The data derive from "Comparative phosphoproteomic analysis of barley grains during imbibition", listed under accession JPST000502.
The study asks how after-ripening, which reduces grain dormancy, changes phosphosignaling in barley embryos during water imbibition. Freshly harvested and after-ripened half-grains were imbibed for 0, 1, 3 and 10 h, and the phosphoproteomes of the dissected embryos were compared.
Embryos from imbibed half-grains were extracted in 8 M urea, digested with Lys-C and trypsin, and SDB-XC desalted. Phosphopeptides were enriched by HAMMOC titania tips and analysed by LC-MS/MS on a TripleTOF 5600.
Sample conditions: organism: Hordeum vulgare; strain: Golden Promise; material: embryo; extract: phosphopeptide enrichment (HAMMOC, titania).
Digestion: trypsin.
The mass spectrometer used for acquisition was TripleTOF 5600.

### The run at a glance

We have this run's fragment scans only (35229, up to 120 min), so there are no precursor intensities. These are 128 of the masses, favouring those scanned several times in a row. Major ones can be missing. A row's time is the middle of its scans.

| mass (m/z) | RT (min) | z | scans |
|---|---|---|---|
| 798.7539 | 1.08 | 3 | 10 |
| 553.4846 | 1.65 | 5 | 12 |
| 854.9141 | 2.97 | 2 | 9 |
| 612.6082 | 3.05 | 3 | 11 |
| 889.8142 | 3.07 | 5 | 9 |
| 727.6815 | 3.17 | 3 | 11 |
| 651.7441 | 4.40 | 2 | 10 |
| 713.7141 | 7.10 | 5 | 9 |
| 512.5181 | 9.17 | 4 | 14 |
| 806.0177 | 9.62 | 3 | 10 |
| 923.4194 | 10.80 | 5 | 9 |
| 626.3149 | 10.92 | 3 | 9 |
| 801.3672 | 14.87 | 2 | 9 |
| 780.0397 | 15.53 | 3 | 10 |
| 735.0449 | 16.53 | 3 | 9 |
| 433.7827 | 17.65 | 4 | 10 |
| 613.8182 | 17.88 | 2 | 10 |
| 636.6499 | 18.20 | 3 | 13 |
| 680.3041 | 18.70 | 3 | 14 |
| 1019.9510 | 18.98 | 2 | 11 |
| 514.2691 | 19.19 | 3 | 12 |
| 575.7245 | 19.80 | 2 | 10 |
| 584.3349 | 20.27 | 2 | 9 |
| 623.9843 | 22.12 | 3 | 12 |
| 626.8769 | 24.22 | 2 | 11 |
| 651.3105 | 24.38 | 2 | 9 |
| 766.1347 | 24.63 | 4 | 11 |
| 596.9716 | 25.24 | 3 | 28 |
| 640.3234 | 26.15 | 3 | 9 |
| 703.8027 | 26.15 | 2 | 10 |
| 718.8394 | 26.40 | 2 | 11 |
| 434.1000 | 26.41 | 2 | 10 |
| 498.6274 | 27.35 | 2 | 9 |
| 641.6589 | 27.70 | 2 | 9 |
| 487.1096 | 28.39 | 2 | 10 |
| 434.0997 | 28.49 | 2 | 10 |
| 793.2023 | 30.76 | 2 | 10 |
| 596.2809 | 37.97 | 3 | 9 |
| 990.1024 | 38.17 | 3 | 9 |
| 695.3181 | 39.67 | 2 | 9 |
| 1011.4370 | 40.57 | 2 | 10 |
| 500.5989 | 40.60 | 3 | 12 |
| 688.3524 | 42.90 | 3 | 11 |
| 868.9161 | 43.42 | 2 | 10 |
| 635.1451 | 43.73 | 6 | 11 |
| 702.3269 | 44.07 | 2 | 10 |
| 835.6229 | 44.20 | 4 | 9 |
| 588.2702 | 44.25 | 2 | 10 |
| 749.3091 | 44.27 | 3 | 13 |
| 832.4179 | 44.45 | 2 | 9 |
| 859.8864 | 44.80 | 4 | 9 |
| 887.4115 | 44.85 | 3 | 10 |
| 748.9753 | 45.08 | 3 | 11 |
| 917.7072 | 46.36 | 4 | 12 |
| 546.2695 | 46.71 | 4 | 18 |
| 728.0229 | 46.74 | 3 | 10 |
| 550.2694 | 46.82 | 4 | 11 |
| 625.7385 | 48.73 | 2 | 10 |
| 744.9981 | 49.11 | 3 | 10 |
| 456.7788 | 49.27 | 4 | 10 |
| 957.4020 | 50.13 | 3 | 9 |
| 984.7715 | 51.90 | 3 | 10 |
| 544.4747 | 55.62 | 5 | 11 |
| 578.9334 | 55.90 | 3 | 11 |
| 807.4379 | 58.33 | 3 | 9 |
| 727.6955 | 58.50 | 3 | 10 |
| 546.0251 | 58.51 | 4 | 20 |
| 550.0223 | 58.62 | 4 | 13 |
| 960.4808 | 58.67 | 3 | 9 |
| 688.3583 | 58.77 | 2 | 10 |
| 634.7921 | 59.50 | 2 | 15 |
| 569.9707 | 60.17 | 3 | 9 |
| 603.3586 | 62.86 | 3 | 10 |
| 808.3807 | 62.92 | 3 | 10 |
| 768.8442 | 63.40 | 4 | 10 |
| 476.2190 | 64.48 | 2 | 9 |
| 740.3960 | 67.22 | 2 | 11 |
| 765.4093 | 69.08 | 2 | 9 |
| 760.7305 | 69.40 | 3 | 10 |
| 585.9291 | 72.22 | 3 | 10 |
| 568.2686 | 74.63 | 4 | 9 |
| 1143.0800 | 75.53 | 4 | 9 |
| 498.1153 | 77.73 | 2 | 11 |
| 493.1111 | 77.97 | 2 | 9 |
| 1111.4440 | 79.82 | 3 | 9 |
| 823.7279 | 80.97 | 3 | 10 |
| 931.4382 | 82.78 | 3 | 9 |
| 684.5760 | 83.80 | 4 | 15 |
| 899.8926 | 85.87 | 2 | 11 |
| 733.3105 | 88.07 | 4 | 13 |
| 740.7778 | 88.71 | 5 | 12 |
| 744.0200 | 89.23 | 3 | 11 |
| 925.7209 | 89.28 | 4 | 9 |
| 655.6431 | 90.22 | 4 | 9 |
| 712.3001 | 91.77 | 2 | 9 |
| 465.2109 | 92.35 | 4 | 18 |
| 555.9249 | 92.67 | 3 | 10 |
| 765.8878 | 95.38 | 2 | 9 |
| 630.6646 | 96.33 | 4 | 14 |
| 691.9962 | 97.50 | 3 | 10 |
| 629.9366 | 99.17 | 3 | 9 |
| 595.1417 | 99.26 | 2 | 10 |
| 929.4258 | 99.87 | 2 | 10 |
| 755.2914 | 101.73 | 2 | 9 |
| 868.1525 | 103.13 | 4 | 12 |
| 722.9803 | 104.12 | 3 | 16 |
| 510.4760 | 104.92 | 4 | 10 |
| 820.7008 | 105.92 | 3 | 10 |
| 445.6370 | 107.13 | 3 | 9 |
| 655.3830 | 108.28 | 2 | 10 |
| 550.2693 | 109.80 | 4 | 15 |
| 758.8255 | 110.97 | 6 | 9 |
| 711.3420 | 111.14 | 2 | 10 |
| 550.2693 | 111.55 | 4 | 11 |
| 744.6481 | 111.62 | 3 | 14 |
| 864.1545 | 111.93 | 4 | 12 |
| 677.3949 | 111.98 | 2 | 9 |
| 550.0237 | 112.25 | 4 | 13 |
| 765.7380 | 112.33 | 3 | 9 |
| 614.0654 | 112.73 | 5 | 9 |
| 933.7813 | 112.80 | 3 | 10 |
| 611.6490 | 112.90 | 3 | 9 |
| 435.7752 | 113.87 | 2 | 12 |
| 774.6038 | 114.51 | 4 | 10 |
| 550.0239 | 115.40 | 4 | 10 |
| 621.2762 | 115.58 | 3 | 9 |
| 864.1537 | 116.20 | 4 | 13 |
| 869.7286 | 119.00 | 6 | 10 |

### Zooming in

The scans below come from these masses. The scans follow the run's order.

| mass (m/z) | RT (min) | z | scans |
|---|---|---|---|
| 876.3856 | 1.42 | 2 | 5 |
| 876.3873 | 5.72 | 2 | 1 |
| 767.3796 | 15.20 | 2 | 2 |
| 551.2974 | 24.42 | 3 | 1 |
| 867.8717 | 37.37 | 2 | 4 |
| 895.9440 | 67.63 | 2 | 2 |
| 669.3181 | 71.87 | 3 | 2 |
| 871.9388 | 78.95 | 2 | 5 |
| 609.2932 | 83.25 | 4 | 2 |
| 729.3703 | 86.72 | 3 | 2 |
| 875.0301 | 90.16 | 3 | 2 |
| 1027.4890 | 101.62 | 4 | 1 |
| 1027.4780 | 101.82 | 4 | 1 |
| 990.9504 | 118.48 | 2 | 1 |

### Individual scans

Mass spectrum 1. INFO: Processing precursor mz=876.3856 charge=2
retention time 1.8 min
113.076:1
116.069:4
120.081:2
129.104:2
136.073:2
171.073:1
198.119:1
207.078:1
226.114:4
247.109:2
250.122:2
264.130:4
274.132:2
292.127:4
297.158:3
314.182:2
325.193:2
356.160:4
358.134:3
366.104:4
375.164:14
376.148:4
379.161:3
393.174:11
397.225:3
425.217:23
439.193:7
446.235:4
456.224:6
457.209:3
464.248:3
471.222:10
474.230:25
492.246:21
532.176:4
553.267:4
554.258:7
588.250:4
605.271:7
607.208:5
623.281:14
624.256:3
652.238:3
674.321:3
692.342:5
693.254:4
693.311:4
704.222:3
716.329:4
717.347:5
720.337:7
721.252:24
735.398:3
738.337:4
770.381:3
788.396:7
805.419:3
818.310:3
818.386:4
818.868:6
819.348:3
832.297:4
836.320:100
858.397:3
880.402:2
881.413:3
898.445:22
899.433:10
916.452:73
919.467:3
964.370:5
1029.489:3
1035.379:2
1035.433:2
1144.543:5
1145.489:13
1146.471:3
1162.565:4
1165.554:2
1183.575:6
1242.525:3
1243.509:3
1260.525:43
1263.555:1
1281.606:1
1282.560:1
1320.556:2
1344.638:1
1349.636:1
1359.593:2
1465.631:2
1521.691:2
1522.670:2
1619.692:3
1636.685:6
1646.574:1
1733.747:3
Peak identities:
- y1, 116.07
- y5, 471.22
- y6, 652.24
- y8, 836.32
- y9, 964.37
- y10, 1035.43
- y12, 1260.53
- y13, 1359.59
- b2, 292.13
- b3, 393.17
- b4, 492.25
- b6, 717.35
- b7, 788.40
- b8, 916.45
- b13, 1465.63
- b14, 1522.67
- b15, 1636.69
- y4-H2O, 356.16
- y6-H3PO4, 554.26
- y7-H2O, 721.25
- y8-H3PO4, 738.34
- y8-H2O, 818.31
- y12-H3PO4, 1162.57
- y12-H2O, 1242.53
- y12-NH3, 1243.51
- b3-H2O, 375.16
- b3-NH3, 376.15
- b4-H2O, 474.23
- b7-H2O, 770.38
- b8-H2O, 898.45
- b8-NH3, 899.43
- b11-H3PO4, 1183.58
- b11-H2O, 1263.56
- b15-NH3, 1619.69
- a2, 264.13
- a4, 464.25
- int PQA, 297.16
- int PST[Phospho], 366.10
- int PQAQ, 425.22
- int PST[Phospho]PSG, 607.21
- Y immonium, 136.07
Call: QYTVPQAQPST[Phospho]PSGNP
Reliability: very likely

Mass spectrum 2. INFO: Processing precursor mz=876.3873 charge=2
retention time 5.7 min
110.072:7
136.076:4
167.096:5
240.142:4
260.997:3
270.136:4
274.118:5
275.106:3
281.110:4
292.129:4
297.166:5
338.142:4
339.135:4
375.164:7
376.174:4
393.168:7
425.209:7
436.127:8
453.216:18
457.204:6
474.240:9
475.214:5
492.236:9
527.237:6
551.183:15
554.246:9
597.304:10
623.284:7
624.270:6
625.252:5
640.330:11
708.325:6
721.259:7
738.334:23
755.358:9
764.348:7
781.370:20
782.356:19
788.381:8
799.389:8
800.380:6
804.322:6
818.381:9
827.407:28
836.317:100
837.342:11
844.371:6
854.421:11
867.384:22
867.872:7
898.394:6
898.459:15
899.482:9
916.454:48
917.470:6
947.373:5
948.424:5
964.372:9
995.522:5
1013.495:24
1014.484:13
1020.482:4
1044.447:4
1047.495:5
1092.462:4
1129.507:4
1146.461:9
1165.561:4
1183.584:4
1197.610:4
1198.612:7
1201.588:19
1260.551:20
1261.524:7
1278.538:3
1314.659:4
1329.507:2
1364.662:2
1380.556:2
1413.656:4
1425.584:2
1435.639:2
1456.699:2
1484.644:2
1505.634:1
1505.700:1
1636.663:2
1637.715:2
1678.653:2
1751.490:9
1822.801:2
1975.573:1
Same precursor as scan 1, but 4 min later. A modification may sit on another residue here, which would move the fragments between the two sites. The peaks in common include that scan's b2, b4, b7, b8, y8, y9 and y12.
Peak identities:
- y5, 551.18
- y8, 836.32
- y9, 964.37
- y12, 1260.55
- b2, 292.13
- b4, 492.24
- b7, 788.38
- b8, 916.45
- b9, 1013.50
- b11, 1201.59
- y4-H2O, 436.13
- y5-H3PO4, 453.22
- y6-H3PO4, 554.25
- y7-H2O, 721.26
- y8-H3PO4, 738.33
- y11-NH3, 1146.46
- b2-H2O, 274.12
- b2-NH3, 275.11
- b3-H2O, 375.16
- b4-H2O, 474.24
- b4-NH3, 475.21
- b8-H2O, 898.46
- b11-H2O, 1183.58
- b14-NH3, 1505.63
- prec-H3PO4^2+, 827.41
- prec-H2O^2+, 867.38
- prec-NH3^2+, 867.87
- Y immonium, 136.08
Call: QYTVPQAQPSTPS[Phospho]GNP
Reliability: very likely

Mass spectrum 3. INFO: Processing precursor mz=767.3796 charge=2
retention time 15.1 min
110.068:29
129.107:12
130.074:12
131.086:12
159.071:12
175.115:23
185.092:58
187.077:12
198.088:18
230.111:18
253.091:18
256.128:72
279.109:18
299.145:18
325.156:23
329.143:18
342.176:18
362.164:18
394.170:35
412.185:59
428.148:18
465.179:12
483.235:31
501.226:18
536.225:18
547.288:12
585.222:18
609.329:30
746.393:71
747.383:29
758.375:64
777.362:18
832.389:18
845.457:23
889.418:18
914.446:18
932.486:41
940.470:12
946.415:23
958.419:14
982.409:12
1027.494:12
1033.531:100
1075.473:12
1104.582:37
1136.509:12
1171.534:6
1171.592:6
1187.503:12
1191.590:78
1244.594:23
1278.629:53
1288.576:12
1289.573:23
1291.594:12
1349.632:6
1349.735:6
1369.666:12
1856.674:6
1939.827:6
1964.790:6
Peak identities:
- y5, 609.33
- y6, 746.39
- y7, 845.46
- y8, 932.49
- y9, 1033.53
- y10, 1104.58
- y11, 1191.59
- y12, 1278.63
- b2, 185.09
- b3, 256.13
- b6, 501.23
- b13, 1288.58
- b4-H2O, 325.16
- b5-H2O, 412.19
- prec-H2O^2+, 758.38
- int HD, 253.09
- H immonium, 110.07
Call: [Acetyl]-AAASSATSVHDFTVK
Reliability: near certain

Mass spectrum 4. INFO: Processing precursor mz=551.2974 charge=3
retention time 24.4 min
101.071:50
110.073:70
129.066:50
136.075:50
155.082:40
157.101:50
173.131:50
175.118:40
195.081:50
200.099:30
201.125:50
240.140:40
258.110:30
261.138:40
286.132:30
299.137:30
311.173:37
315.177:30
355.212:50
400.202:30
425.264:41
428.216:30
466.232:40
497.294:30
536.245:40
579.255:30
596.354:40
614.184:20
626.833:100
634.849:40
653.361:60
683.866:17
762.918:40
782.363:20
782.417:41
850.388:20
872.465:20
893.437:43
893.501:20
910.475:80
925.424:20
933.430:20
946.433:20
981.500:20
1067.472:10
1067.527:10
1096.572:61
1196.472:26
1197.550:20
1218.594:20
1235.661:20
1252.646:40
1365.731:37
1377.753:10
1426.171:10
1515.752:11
Peak identities:
- y3, 355.21
- y5, 596.35
- y6, 653.36
- y7, 782.42
- y8, 910.48
- y10, 1096.57
- y12, 1252.65
- y12^2+, 626.83
- y13, 1365.73
- b2, 129.07
- b3, 200.10
- y2-NH3, 201.13
- y4-NH3, 466.23
- y8-NH3, 893.44
- y12-NH3, 1235.66
- b11-H2O, 981.50
- a2, 101.07
- int QE, 258.11
- int QEGL, 428.22
- H immonium, 110.07
Call: GAASLGVSVQEGLQHAK
Reliability: near certain

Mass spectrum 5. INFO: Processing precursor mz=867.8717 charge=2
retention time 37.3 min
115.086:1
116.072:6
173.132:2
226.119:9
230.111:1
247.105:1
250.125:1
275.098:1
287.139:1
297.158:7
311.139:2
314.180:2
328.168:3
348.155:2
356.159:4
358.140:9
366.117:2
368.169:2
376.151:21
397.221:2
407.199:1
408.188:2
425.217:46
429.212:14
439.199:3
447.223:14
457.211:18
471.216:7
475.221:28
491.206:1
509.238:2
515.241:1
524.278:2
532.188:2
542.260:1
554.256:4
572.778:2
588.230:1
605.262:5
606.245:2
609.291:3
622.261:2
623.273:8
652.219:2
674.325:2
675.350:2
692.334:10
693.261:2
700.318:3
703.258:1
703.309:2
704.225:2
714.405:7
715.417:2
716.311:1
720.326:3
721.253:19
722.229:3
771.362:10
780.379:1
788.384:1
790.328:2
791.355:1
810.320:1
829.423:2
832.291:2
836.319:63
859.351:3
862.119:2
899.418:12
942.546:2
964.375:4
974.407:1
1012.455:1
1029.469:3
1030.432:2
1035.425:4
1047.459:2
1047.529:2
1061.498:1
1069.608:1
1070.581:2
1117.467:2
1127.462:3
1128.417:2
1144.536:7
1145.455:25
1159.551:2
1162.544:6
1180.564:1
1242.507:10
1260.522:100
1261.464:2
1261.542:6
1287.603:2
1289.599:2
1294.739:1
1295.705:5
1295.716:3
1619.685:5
Compared with scan 1, this peptide measures about 17.03 Da lighter. Shared peaks include that scan's y1, y5, y8, y9, y10 and y12. Moved by the same mass: scan 1's b2 to 275.10, b3 to 376.15, b4 to 475.22, b6 to 700.32, b7 to 771.36.
Peak identities:
- y1, 116.07
- y2, 230.11
- y3, 287.14
- y5, 471.22
- y8, 836.32
- y9, 964.38
- y10, 1035.43
- y12, 1260.52
- b2, 275.10
- b3, 376.15
- b4, 475.22
- b6, 700.32
- b7, 771.36
- b8, 899.42
- b15, 1619.69
- y4-H2O, 356.16
- y7-H2O, 721.25
- y7-NH3, 722.23
- y11-H2O, 1145.46
- y12-H3PO4, 1162.54
- y12-H2O, 1242.51
- b3-H2O, 358.14
- b4-H2O, 457.21
- b5-H2O, 554.26
- a2, 247.11
- a3, 348.16
- a4, 447.22
- prec-NH3^2+, 859.35
- int PQ, 226.12
- int PQA, 297.16
- int PQAQ, 425.22
Call: [Gln->pyro-Glu]-QYTVPQAQPST[Phospho]PSGNP
Reliability: very likely
Alternative assignments: [Gln->pyro-Glu]-QYTVPQAQPS[Phospho]TPSGNP [long shot]

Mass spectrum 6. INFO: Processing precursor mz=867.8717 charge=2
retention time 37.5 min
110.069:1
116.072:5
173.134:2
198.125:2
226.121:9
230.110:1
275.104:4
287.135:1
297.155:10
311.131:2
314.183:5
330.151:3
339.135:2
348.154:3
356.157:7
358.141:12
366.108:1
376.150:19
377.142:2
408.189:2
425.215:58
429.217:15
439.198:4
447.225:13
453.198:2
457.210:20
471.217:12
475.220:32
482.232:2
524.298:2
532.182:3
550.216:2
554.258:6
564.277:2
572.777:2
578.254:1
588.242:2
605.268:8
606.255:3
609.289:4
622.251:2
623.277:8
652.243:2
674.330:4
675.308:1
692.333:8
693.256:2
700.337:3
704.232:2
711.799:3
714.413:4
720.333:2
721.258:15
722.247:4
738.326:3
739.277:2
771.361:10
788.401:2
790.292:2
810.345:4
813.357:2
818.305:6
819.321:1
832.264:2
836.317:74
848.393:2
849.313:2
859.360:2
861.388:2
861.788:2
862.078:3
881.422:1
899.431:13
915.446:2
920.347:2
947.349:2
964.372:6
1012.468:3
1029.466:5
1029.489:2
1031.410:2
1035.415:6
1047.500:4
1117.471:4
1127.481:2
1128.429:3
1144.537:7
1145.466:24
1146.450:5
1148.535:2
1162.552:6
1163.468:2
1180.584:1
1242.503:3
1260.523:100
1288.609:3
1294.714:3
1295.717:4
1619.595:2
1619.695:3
Same precursor as scan 5 and at about the same time. Recurring here: scan 5's y1, y2, y3, y5, y8, y9, y10 and y12.
Peak identities:
- y1, 116.07
- y2, 230.11
- y3, 287.14
- y5, 471.22
- y6, 652.24
- y7, 739.28
- y8, 836.32
- y9, 964.37
- y10, 1035.42
- y11, 1163.47
- y12, 1260.52
- b2, 275.10
- b3, 376.15
- b4, 475.22
- b6, 700.34
- b7, 771.36
- b8, 899.43
- b15, 1619.70
- y4-H2O, 356.16
- y7-H2O, 721.26
- y7-NH3, 722.25
- y8-H2O, 818.31
- y9-NH3, 947.35
- y11-H2O, 1145.47
- y11-NH3, 1146.45
- y12-H3PO4, 1162.55
- y12-H2O, 1242.50
- b3-H2O, 358.14
- b4-H2O, 457.21
- b5-H2O, 554.26
- b8-H2O, 881.42
- a3, 348.15
- a4, 447.23
- prec-NH3^2+, 859.36
- int PQ-CO, 198.13
- int PQ, 226.12
- int PQA, 297.16
- int PST[Phospho], 366.11
- int PQAQ, 425.22
Call: [Gln->pyro-Glu]-QYTVPQAQPST[Phospho]PSGNP
Reliability: very likely

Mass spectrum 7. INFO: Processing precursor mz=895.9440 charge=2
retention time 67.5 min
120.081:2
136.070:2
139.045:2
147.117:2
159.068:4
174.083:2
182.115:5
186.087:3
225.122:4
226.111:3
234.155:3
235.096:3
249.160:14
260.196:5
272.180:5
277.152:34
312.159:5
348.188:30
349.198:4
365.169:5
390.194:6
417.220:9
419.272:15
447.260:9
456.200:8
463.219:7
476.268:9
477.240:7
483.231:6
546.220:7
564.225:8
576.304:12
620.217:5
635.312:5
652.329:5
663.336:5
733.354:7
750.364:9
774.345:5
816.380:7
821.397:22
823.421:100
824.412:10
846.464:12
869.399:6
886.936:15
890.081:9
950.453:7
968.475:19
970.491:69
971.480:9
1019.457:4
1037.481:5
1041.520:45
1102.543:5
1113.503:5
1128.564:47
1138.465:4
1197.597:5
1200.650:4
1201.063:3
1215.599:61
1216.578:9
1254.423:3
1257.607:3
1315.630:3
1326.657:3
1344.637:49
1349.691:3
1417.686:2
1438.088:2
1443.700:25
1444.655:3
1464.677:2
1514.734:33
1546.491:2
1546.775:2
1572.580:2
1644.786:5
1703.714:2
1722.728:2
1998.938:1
Peak identities:
- y2, 260.20
- y4, 476.27
- y7, 823.42
- y8, 970.49
- y9, 1041.52
- y10, 1128.56
- y11, 1215.60
- y12, 1344.64
- y13, 1443.70
- y14, 1514.73
- b2, 277.15
- b3, 348.19
- b4, 447.26
- b5, 576.30
- b6, 663.34
- b7, 750.36
- b8, 821.40
- b9, 968.48
- b12, 1315.63
- b15, 1644.79
- y8-NH3^2+, 477.24
- y11-H2O, 1197.60
- b9-H2O, 950.45
- a2, 249.16
- prec-H2O^2+, 886.94
- int YAVE, 463.22
- F immonium, 120.08
Call: IYAVESSAFPSYSEIK
Reliability: near certain

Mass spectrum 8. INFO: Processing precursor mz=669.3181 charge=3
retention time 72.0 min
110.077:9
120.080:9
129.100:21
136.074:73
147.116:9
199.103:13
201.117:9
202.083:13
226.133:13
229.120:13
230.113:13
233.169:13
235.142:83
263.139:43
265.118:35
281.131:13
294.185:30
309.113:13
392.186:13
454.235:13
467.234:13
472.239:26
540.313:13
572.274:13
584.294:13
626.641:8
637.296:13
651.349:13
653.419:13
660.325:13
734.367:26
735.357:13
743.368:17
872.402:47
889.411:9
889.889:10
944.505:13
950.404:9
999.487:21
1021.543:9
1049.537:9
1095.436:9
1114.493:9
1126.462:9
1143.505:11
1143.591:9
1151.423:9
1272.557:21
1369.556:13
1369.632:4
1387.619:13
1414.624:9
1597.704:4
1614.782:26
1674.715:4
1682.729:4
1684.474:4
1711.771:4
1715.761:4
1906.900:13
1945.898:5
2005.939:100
Peak identities: no assignments
Call: none found

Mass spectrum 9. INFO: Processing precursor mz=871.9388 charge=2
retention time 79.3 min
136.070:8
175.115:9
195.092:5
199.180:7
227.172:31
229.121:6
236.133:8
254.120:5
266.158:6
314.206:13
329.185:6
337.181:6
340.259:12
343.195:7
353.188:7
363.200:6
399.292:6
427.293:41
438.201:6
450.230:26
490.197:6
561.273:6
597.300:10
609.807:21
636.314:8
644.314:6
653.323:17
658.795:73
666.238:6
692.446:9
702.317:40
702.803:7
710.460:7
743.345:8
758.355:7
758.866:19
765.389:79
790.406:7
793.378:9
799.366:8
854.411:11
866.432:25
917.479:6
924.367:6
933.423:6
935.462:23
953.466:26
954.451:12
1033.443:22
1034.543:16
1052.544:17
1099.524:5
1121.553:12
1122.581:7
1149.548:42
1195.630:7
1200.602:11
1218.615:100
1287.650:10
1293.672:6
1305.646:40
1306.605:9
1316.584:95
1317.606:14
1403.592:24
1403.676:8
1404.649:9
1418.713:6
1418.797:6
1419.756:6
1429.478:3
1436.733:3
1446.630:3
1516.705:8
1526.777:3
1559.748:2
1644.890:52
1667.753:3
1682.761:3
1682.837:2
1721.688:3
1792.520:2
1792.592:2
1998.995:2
Peak identities:
- y1, 175.12
- y3, 363.20
- y4, 450.23
- y5, 597.30
- y7, 765.39
- y8, 866.43
- y9, 953.47
- y10, 1052.54
- y12, 1316.58
- y12^2+, 658.80
- y13^2+, 702.32
- y14, 1516.71
- y14^2+, 758.87
- b2, 227.17
- b3, 340.26
- b4, 427.29
- b7, 790.41
- b12, 1293.67
- y9-H2O, 935.46
- y10-H2O, 1034.54
- y11-H3PO4, 1121.55
- y11-H3PO4^2+, 561.27
- y12-H3PO4, 1218.62
- y12-H3PO4^2+, 609.81
- y13-H3PO4, 1305.65
- y13-H3PO4^2+, 653.32
- y14-H3PO4, 1418.71
- b7-H3PO4, 692.45
- a2, 199.18
- int LIS, 314.21
Call: LLISPS[Phospho]VSTPAFSSTR
Reliability: very likely
Alternative assignments: LLISPSVS[Phospho]TPAFSSTR [long shot]

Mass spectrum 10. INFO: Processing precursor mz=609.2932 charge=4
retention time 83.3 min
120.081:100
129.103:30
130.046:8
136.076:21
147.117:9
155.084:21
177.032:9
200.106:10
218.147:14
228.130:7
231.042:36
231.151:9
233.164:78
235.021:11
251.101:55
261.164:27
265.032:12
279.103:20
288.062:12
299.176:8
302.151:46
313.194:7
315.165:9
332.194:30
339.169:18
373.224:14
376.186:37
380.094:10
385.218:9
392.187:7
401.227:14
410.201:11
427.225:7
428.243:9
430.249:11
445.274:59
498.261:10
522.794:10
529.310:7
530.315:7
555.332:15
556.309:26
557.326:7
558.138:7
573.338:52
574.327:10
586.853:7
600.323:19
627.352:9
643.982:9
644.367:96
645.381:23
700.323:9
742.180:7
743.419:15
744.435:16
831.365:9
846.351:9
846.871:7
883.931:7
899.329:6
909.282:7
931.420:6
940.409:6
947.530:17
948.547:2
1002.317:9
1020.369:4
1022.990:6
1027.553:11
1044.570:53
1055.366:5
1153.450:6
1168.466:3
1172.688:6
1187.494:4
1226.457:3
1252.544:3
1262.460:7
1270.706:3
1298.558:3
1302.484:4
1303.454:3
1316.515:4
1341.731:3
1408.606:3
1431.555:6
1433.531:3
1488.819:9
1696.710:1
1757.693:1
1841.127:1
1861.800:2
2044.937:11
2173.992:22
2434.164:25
Peak identities:
- y2, 218.15
- y3, 332.19
- y4, 445.27
- y5, 573.34
- y6, 644.37
- y9, 947.53
- y10, 1044.57
- y10^2+, 522.79
- y11, 1172.69
- y11^2+, 586.85
- y17, 2173.99
- b2, 261.16
- b3, 376.19
- b8, 1262.46
- b12^2+, 846.35
- b14, 1861.80
- b14^2+, 931.42
- y1-H2O, 129.10
- y3-NH3, 315.17
- y4-NH3, 428.24
- y5-NH3, 556.31
- y6-NH3, 627.35
- y10-NH3, 1027.55
- a2, 233.16
- int PGF, 302.15
- F immonium, 120.08
- Y immonium, 136.08
Call: FLDYC[Glutathione]DSLKPGFVAQLNAK
Reliability: likely

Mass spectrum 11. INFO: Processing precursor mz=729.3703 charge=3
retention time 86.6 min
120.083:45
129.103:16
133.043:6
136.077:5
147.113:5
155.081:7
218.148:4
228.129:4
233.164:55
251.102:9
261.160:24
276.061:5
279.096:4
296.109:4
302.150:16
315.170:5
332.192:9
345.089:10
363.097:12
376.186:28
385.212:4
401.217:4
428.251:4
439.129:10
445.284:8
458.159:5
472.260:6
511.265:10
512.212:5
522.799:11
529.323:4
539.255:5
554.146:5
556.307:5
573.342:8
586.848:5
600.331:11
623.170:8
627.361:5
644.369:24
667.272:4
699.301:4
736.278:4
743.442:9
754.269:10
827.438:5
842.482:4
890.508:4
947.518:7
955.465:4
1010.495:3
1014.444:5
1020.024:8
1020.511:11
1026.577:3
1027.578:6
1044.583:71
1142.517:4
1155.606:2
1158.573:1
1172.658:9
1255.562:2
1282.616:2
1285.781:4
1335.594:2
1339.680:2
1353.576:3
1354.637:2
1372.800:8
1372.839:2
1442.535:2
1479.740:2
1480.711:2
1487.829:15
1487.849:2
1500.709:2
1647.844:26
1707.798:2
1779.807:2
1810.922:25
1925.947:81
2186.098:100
Peak identities:
- y1, 147.11
- y2, 218.15
- y3, 332.19
- y4, 445.28
- y5, 573.34
- y6, 644.37
- y7, 743.44
- y8, 890.51
- y9, 947.52
- y10, 1044.58
- y10^2+, 522.80
- y11, 1172.66
- y11^2+, 586.85
- y12, 1285.78
- y13, 1372.80
- y14, 1487.83
- y15, 1647.84
- y16, 1810.92
- y17, 1925.95
- y18^2+, 1020.02
- b2, 261.16
- b3, 376.19
- b4, 539.26
- b9, 1142.52
- b18^2+, 1020.51
- y1-H2O, 129.10
- y3-NH3, 315.17
- y4-NH3, 428.25
- y5-NH3, 556.31
- a2, 233.16
- prec, 2186.10
- int PG, 155.08
- int DY-CO, 251.10
- int DY, 279.10
- int PGF, 302.15
- int C[Carbamidomethyl]DS-H2O, 345.09
- int C[Carbamidomethyl]DS, 363.10
- int PGFV, 401.22
- int DYC[Carbamidomethyl], 439.13
- int PGFVA, 472.26
- F immonium, 120.08
- C(cam) immonium, 133.04
- Y immonium, 136.08
Call: FLDYC[Carbamidomethyl]DSLKPGFVAQLNAK
Reliability: near certain

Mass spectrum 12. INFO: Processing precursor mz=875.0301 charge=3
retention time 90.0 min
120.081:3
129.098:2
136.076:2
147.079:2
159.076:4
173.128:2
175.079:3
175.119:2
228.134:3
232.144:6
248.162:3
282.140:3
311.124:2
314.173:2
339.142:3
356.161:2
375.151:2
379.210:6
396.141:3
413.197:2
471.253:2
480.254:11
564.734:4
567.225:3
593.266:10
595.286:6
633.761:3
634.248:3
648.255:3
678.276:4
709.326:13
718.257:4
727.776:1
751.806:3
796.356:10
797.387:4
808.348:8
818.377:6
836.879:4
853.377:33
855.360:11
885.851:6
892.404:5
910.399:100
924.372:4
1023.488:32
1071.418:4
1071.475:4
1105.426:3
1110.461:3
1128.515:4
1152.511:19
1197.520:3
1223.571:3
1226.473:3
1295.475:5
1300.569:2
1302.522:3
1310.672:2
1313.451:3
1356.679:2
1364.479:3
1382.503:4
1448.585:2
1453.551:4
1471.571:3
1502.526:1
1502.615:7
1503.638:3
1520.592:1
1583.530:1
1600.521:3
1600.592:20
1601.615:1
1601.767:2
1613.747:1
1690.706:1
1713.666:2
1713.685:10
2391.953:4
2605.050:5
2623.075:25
Peak identities:
- y1, 175.12
- y2, 232.14
- y3, 379.21
- y4, 480.25
- y5, 595.29
- y6, 709.33
- y7, 796.36
- y8, 853.38
- y9, 910.40
- y10, 1023.49
- y11, 1152.51
- y12, 1223.57
- b5, 593.27
- b7, 855.36
- b10, 1226.47
- b13, 1471.57
- b14, 1600.59
- b15, 1713.69
- b16^2+, 885.85
- b22, 2391.95
- y9-H2O, 892.40
- b8-H3PO4, 924.37
- b10-H3PO4^2+, 564.73
- b11-H2O, 1295.48
- b12-H3PO4, 1302.52
- b12-H2O, 1382.50
- b13-H2O, 1453.55
- b13-NH3^2+, 727.78
- b14-H3PO4, 1502.62
- b14-H3PO4^2+, 751.81
- b15-H3PO4^2+, 808.35
- b16-H3PO4^2+, 836.88
- prec, 2623.08
- int SA, 159.08
- int LGG, 228.13
- int AEL, 314.17
- int SSAE, 375.15
- F immonium, 120.08
Call: DSFSRFDS[Phospho]FGSSAELGGSNDTFGR
Reliability: very likely

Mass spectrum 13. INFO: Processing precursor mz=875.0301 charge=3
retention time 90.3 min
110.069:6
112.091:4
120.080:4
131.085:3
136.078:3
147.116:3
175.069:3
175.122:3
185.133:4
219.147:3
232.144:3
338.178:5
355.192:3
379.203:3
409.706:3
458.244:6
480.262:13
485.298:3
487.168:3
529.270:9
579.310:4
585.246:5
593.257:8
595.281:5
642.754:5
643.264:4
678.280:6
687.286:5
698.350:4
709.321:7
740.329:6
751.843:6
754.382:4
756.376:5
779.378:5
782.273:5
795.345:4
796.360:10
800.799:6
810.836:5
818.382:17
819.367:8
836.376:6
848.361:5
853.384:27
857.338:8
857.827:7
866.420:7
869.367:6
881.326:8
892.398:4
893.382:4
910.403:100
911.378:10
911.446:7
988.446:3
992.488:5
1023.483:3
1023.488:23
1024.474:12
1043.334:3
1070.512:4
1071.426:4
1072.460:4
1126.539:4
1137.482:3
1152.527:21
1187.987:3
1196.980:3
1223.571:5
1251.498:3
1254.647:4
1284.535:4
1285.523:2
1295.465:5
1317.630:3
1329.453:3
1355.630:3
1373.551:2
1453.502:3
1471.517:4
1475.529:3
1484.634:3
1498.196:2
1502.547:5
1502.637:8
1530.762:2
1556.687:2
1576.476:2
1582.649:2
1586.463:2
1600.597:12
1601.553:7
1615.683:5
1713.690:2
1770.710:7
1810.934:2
Peak identities:
- y1, 175.12
- y2, 232.14
- y3, 379.20
- y4, 480.26
- y5, 595.28
- y6, 709.32
- y7, 796.36
- y8, 853.38
- y9, 910.40
- y10, 1023.49
- y11, 1152.53
- y12, 1223.57
- y21^2+, 1137.48
- b5, 593.26
- b6, 740.33
- b14, 1600.60
- b14^2+, 800.80
- b15, 1713.69
- b15^2+, 857.34
- b16, 1770.71
- y9-H2O, 892.40
- y9-NH3, 893.38
- b11-H2O, 1295.47
- b13-H3PO4, 1373.55
- b13-H3PO4^2+, 687.29
- b14-H3PO4, 1502.64
- b15-H3PO4, 1615.68
- a2, 175.07
- prec-NH3^3+, 869.37
- F immonium, 120.08
Call: DSFSRFDS[Phospho]FGSSAELGGSNDTFGR
Reliability: long shot
Alternative assignments: DSFS[Phospho]RFDSFGSSAELGGSNDTFGR [long shot]; DSFSRFDSFGS[Phospho]SAELGGSNDTFGR [long shot]; DSFSRFDSFGSS[Phospho]AELGGSNDTFGR [long shot]

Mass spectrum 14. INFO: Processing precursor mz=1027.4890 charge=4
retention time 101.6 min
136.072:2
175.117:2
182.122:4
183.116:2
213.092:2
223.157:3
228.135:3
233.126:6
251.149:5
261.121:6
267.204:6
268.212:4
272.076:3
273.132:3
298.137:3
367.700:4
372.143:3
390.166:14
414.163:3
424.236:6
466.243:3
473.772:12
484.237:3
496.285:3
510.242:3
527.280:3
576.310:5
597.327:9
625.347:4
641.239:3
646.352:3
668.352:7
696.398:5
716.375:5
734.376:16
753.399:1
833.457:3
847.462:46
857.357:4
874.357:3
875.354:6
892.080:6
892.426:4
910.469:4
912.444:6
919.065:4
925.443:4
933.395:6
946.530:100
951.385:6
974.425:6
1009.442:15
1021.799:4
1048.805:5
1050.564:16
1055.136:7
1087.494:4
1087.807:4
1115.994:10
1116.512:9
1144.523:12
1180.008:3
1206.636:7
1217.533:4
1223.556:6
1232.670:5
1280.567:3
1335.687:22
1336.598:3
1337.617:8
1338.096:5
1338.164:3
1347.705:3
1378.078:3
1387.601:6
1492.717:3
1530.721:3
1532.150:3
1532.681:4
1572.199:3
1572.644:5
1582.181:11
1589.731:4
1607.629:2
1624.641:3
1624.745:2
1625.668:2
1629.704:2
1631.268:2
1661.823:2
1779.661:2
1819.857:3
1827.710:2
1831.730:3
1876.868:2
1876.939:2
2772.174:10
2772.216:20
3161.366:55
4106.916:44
Peak identities:
- y1, 175.12
- y5, 625.35
- y6, 753.40
- y9, 1050.56
- y13, 1532.68
- y14, 1589.73
- y17^2+, 974.43
- y20^2+, 1115.99
- y21^2+, 1144.52
- y23^2+, 1223.56
- y24^2+, 1280.57
- y25^2+, 1338.10
- y26, 2772.22
- y29, 3161.37
- y30^3+, 1087.49
- b2, 251.15
- b5, 576.31
- b7, 734.38
- b7^2+, 367.70
- b8, 847.46
- b8^2+, 424.24
- b9, 946.53
- b9^2+, 473.77
- b11, 1206.64
- b12, 1335.69
- b12^2+, 668.35
- b15, 1661.82
- b17, 1819.86
- b18, 1876.94
- y11-H3PO4, 1232.67
- y12-H3PO4, 1347.71
- y17-H3PO4^2+, 925.44
- y26-H3PO4^2+, 1337.62
- y26-NH3^2+, 1378.08
- y29-NH3^2+, 1572.64
- b7-H2O, 716.38
- b31-H3PO4^2+, 1572.20
- a2, 223.16
- prec, 4106.92
- int PY-CO, 233.13
- int PY, 261.12
- int PYE, 390.17
- int PDNS, 414.16
- int PIDSA, 484.24
- int PIDSAI, 597.33
Call: HLPIDSAIVPYEPDNSAGPSVDQDGSDLS[Phospho]PSIQEALHR
Reliability: very likely

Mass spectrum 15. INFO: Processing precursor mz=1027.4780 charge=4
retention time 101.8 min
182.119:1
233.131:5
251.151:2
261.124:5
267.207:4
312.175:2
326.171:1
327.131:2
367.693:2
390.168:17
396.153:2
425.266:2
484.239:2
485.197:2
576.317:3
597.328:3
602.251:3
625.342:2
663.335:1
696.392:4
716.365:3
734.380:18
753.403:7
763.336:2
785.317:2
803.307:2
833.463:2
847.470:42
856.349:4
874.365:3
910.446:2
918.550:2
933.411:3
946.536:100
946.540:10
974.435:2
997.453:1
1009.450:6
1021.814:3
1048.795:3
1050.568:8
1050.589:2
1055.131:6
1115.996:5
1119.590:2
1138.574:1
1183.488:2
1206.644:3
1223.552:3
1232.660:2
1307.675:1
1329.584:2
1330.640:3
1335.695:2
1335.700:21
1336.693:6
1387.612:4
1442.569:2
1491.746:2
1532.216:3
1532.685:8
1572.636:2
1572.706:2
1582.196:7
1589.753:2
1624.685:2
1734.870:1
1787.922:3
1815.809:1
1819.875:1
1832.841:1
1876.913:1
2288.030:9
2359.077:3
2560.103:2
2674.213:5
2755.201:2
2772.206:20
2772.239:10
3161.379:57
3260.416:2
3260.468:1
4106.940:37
The same precursor as scan 14 and at about the same time. Recurring here: that scan's y9, y13, y14, y17^2+, y20^2+, y23^2+, y26 and y29.
Peak identities:
- y2, 312.18
- y3, 425.27
- y5, 625.34
- y6, 753.40
- y9, 1050.57
- y11, 1330.64
- y13, 1532.69
- y14, 1589.75
- y16, 1832.84
- y17^2+, 974.44
- y20^2+, 1116.00
- y21, 2288.03
- y21^3+, 763.34
- y22, 2359.08
- y23^2+, 1223.55
- y24, 2560.10
- y26, 2772.21
- y29, 3161.38
- y30, 3260.42
- b2, 251.15
- b5, 576.32
- b6, 663.34
- b7, 734.38
- b7^2+, 367.69
- b8, 847.47
- b9, 946.54
- b11, 1206.64
- b12, 1335.70
- b17, 1819.88
- b17^2+, 910.45
- b18, 1876.91
- y10-H3PO4, 1119.59
- y11-H3PO4, 1232.66
- y14-H3PO4, 1491.75
- y14-NH3, 1572.71
- y16-H3PO4, 1734.87
- y16-NH3, 1815.81
- y25-NH3^2+, 1329.58
- y26-H3PO4, 2674.21
- y26-NH3, 2755.20
- y29-H3PO4^2+, 1532.22
- b7-H2O, 716.37
- int PY, 261.12
- int PID, 326.17
- int PDN, 327.13
- int PYE, 390.17
- int PIDSA, 484.24
- int PDNSA, 485.20
- int PIDSAI, 597.33
Call: HLPIDSAIVPYEPDNSAGPSVDQDGSDLS[Phospho]PSIQEALHR
Reliability: near certain

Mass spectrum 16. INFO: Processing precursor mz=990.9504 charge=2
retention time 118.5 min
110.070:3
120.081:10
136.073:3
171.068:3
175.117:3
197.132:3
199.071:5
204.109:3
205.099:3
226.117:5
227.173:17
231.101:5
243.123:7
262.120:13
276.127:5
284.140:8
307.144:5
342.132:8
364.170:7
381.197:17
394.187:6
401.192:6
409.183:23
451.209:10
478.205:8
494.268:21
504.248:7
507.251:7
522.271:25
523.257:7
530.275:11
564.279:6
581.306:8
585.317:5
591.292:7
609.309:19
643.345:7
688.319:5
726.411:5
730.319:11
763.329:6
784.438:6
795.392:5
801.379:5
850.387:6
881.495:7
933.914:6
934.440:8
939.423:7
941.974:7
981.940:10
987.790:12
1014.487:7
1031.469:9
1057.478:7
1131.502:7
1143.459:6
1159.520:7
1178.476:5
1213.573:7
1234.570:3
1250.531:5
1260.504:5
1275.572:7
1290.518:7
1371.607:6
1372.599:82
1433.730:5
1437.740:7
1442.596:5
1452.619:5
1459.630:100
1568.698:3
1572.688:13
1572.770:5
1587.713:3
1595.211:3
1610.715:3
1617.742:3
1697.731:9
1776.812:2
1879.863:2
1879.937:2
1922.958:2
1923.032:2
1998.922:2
Peak identities:
- y2, 284.14
- y4, 530.28
- y5, 643.35
- y9, 1031.47
- y11, 1275.57
- y12, 1372.60
- y13, 1459.63
- y13^2+, 730.32
- y14, 1572.69
- y16, 1776.81
- b2, 205.10
- b3, 262.12
- b4, 409.18
- b5, 522.27
- b6, 609.31
- y13-NH3, 1442.60
- b6-H2O, 591.29
- a6, 581.31
- prec-H2O^2+, 981.94
- int PED, 342.13
- H immonium, 110.07
- F immonium, 120.08
Call: GFGFISPEDGSEDLFVHQ
Reliability: near certain

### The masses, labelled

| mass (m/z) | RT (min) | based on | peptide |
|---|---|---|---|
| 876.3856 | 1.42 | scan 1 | QYTVPQAQPST[Phospho]PSGNP |
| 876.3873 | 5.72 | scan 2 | QYTVPQAQPSTPS[Phospho]GNP |
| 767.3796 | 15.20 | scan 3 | [Acetyl]-AAASSATSVHDFTVK |
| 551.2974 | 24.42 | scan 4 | GAASLGVSVQEGLQHAK |
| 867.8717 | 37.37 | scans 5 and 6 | [Gln->pyro-Glu]-QYTVPQAQPST[Phospho]PSGNP |
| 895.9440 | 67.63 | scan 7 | IYAVESSAFPSYSEIK |
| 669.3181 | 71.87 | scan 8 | not assigned |
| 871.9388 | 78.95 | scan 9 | LLISPS[Phospho]VSTPAFSSTR (site uncertain) |
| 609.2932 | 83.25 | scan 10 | FLDYC[Glutathione]DSLKPGFVAQLNAK (uncertain) |
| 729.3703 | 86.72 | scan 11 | FLDYC[Carbamidomethyl]DSLKPGFVAQLNAK |
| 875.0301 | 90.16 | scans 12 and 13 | DSFSRFDS[Phospho]FGSSAELGGSNDTFGR |
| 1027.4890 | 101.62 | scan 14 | HLPIDSAIVPYEPDNSAGPSVDQDGSDLS[Phospho]PSIQEALHR |
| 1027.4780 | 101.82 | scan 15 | HLPIDSAIVPYEPDNSAGPSVDQDGSDLS[Phospho]PSIQEALHR |
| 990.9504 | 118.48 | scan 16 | GFGFISPEDGSEDLFVHQ |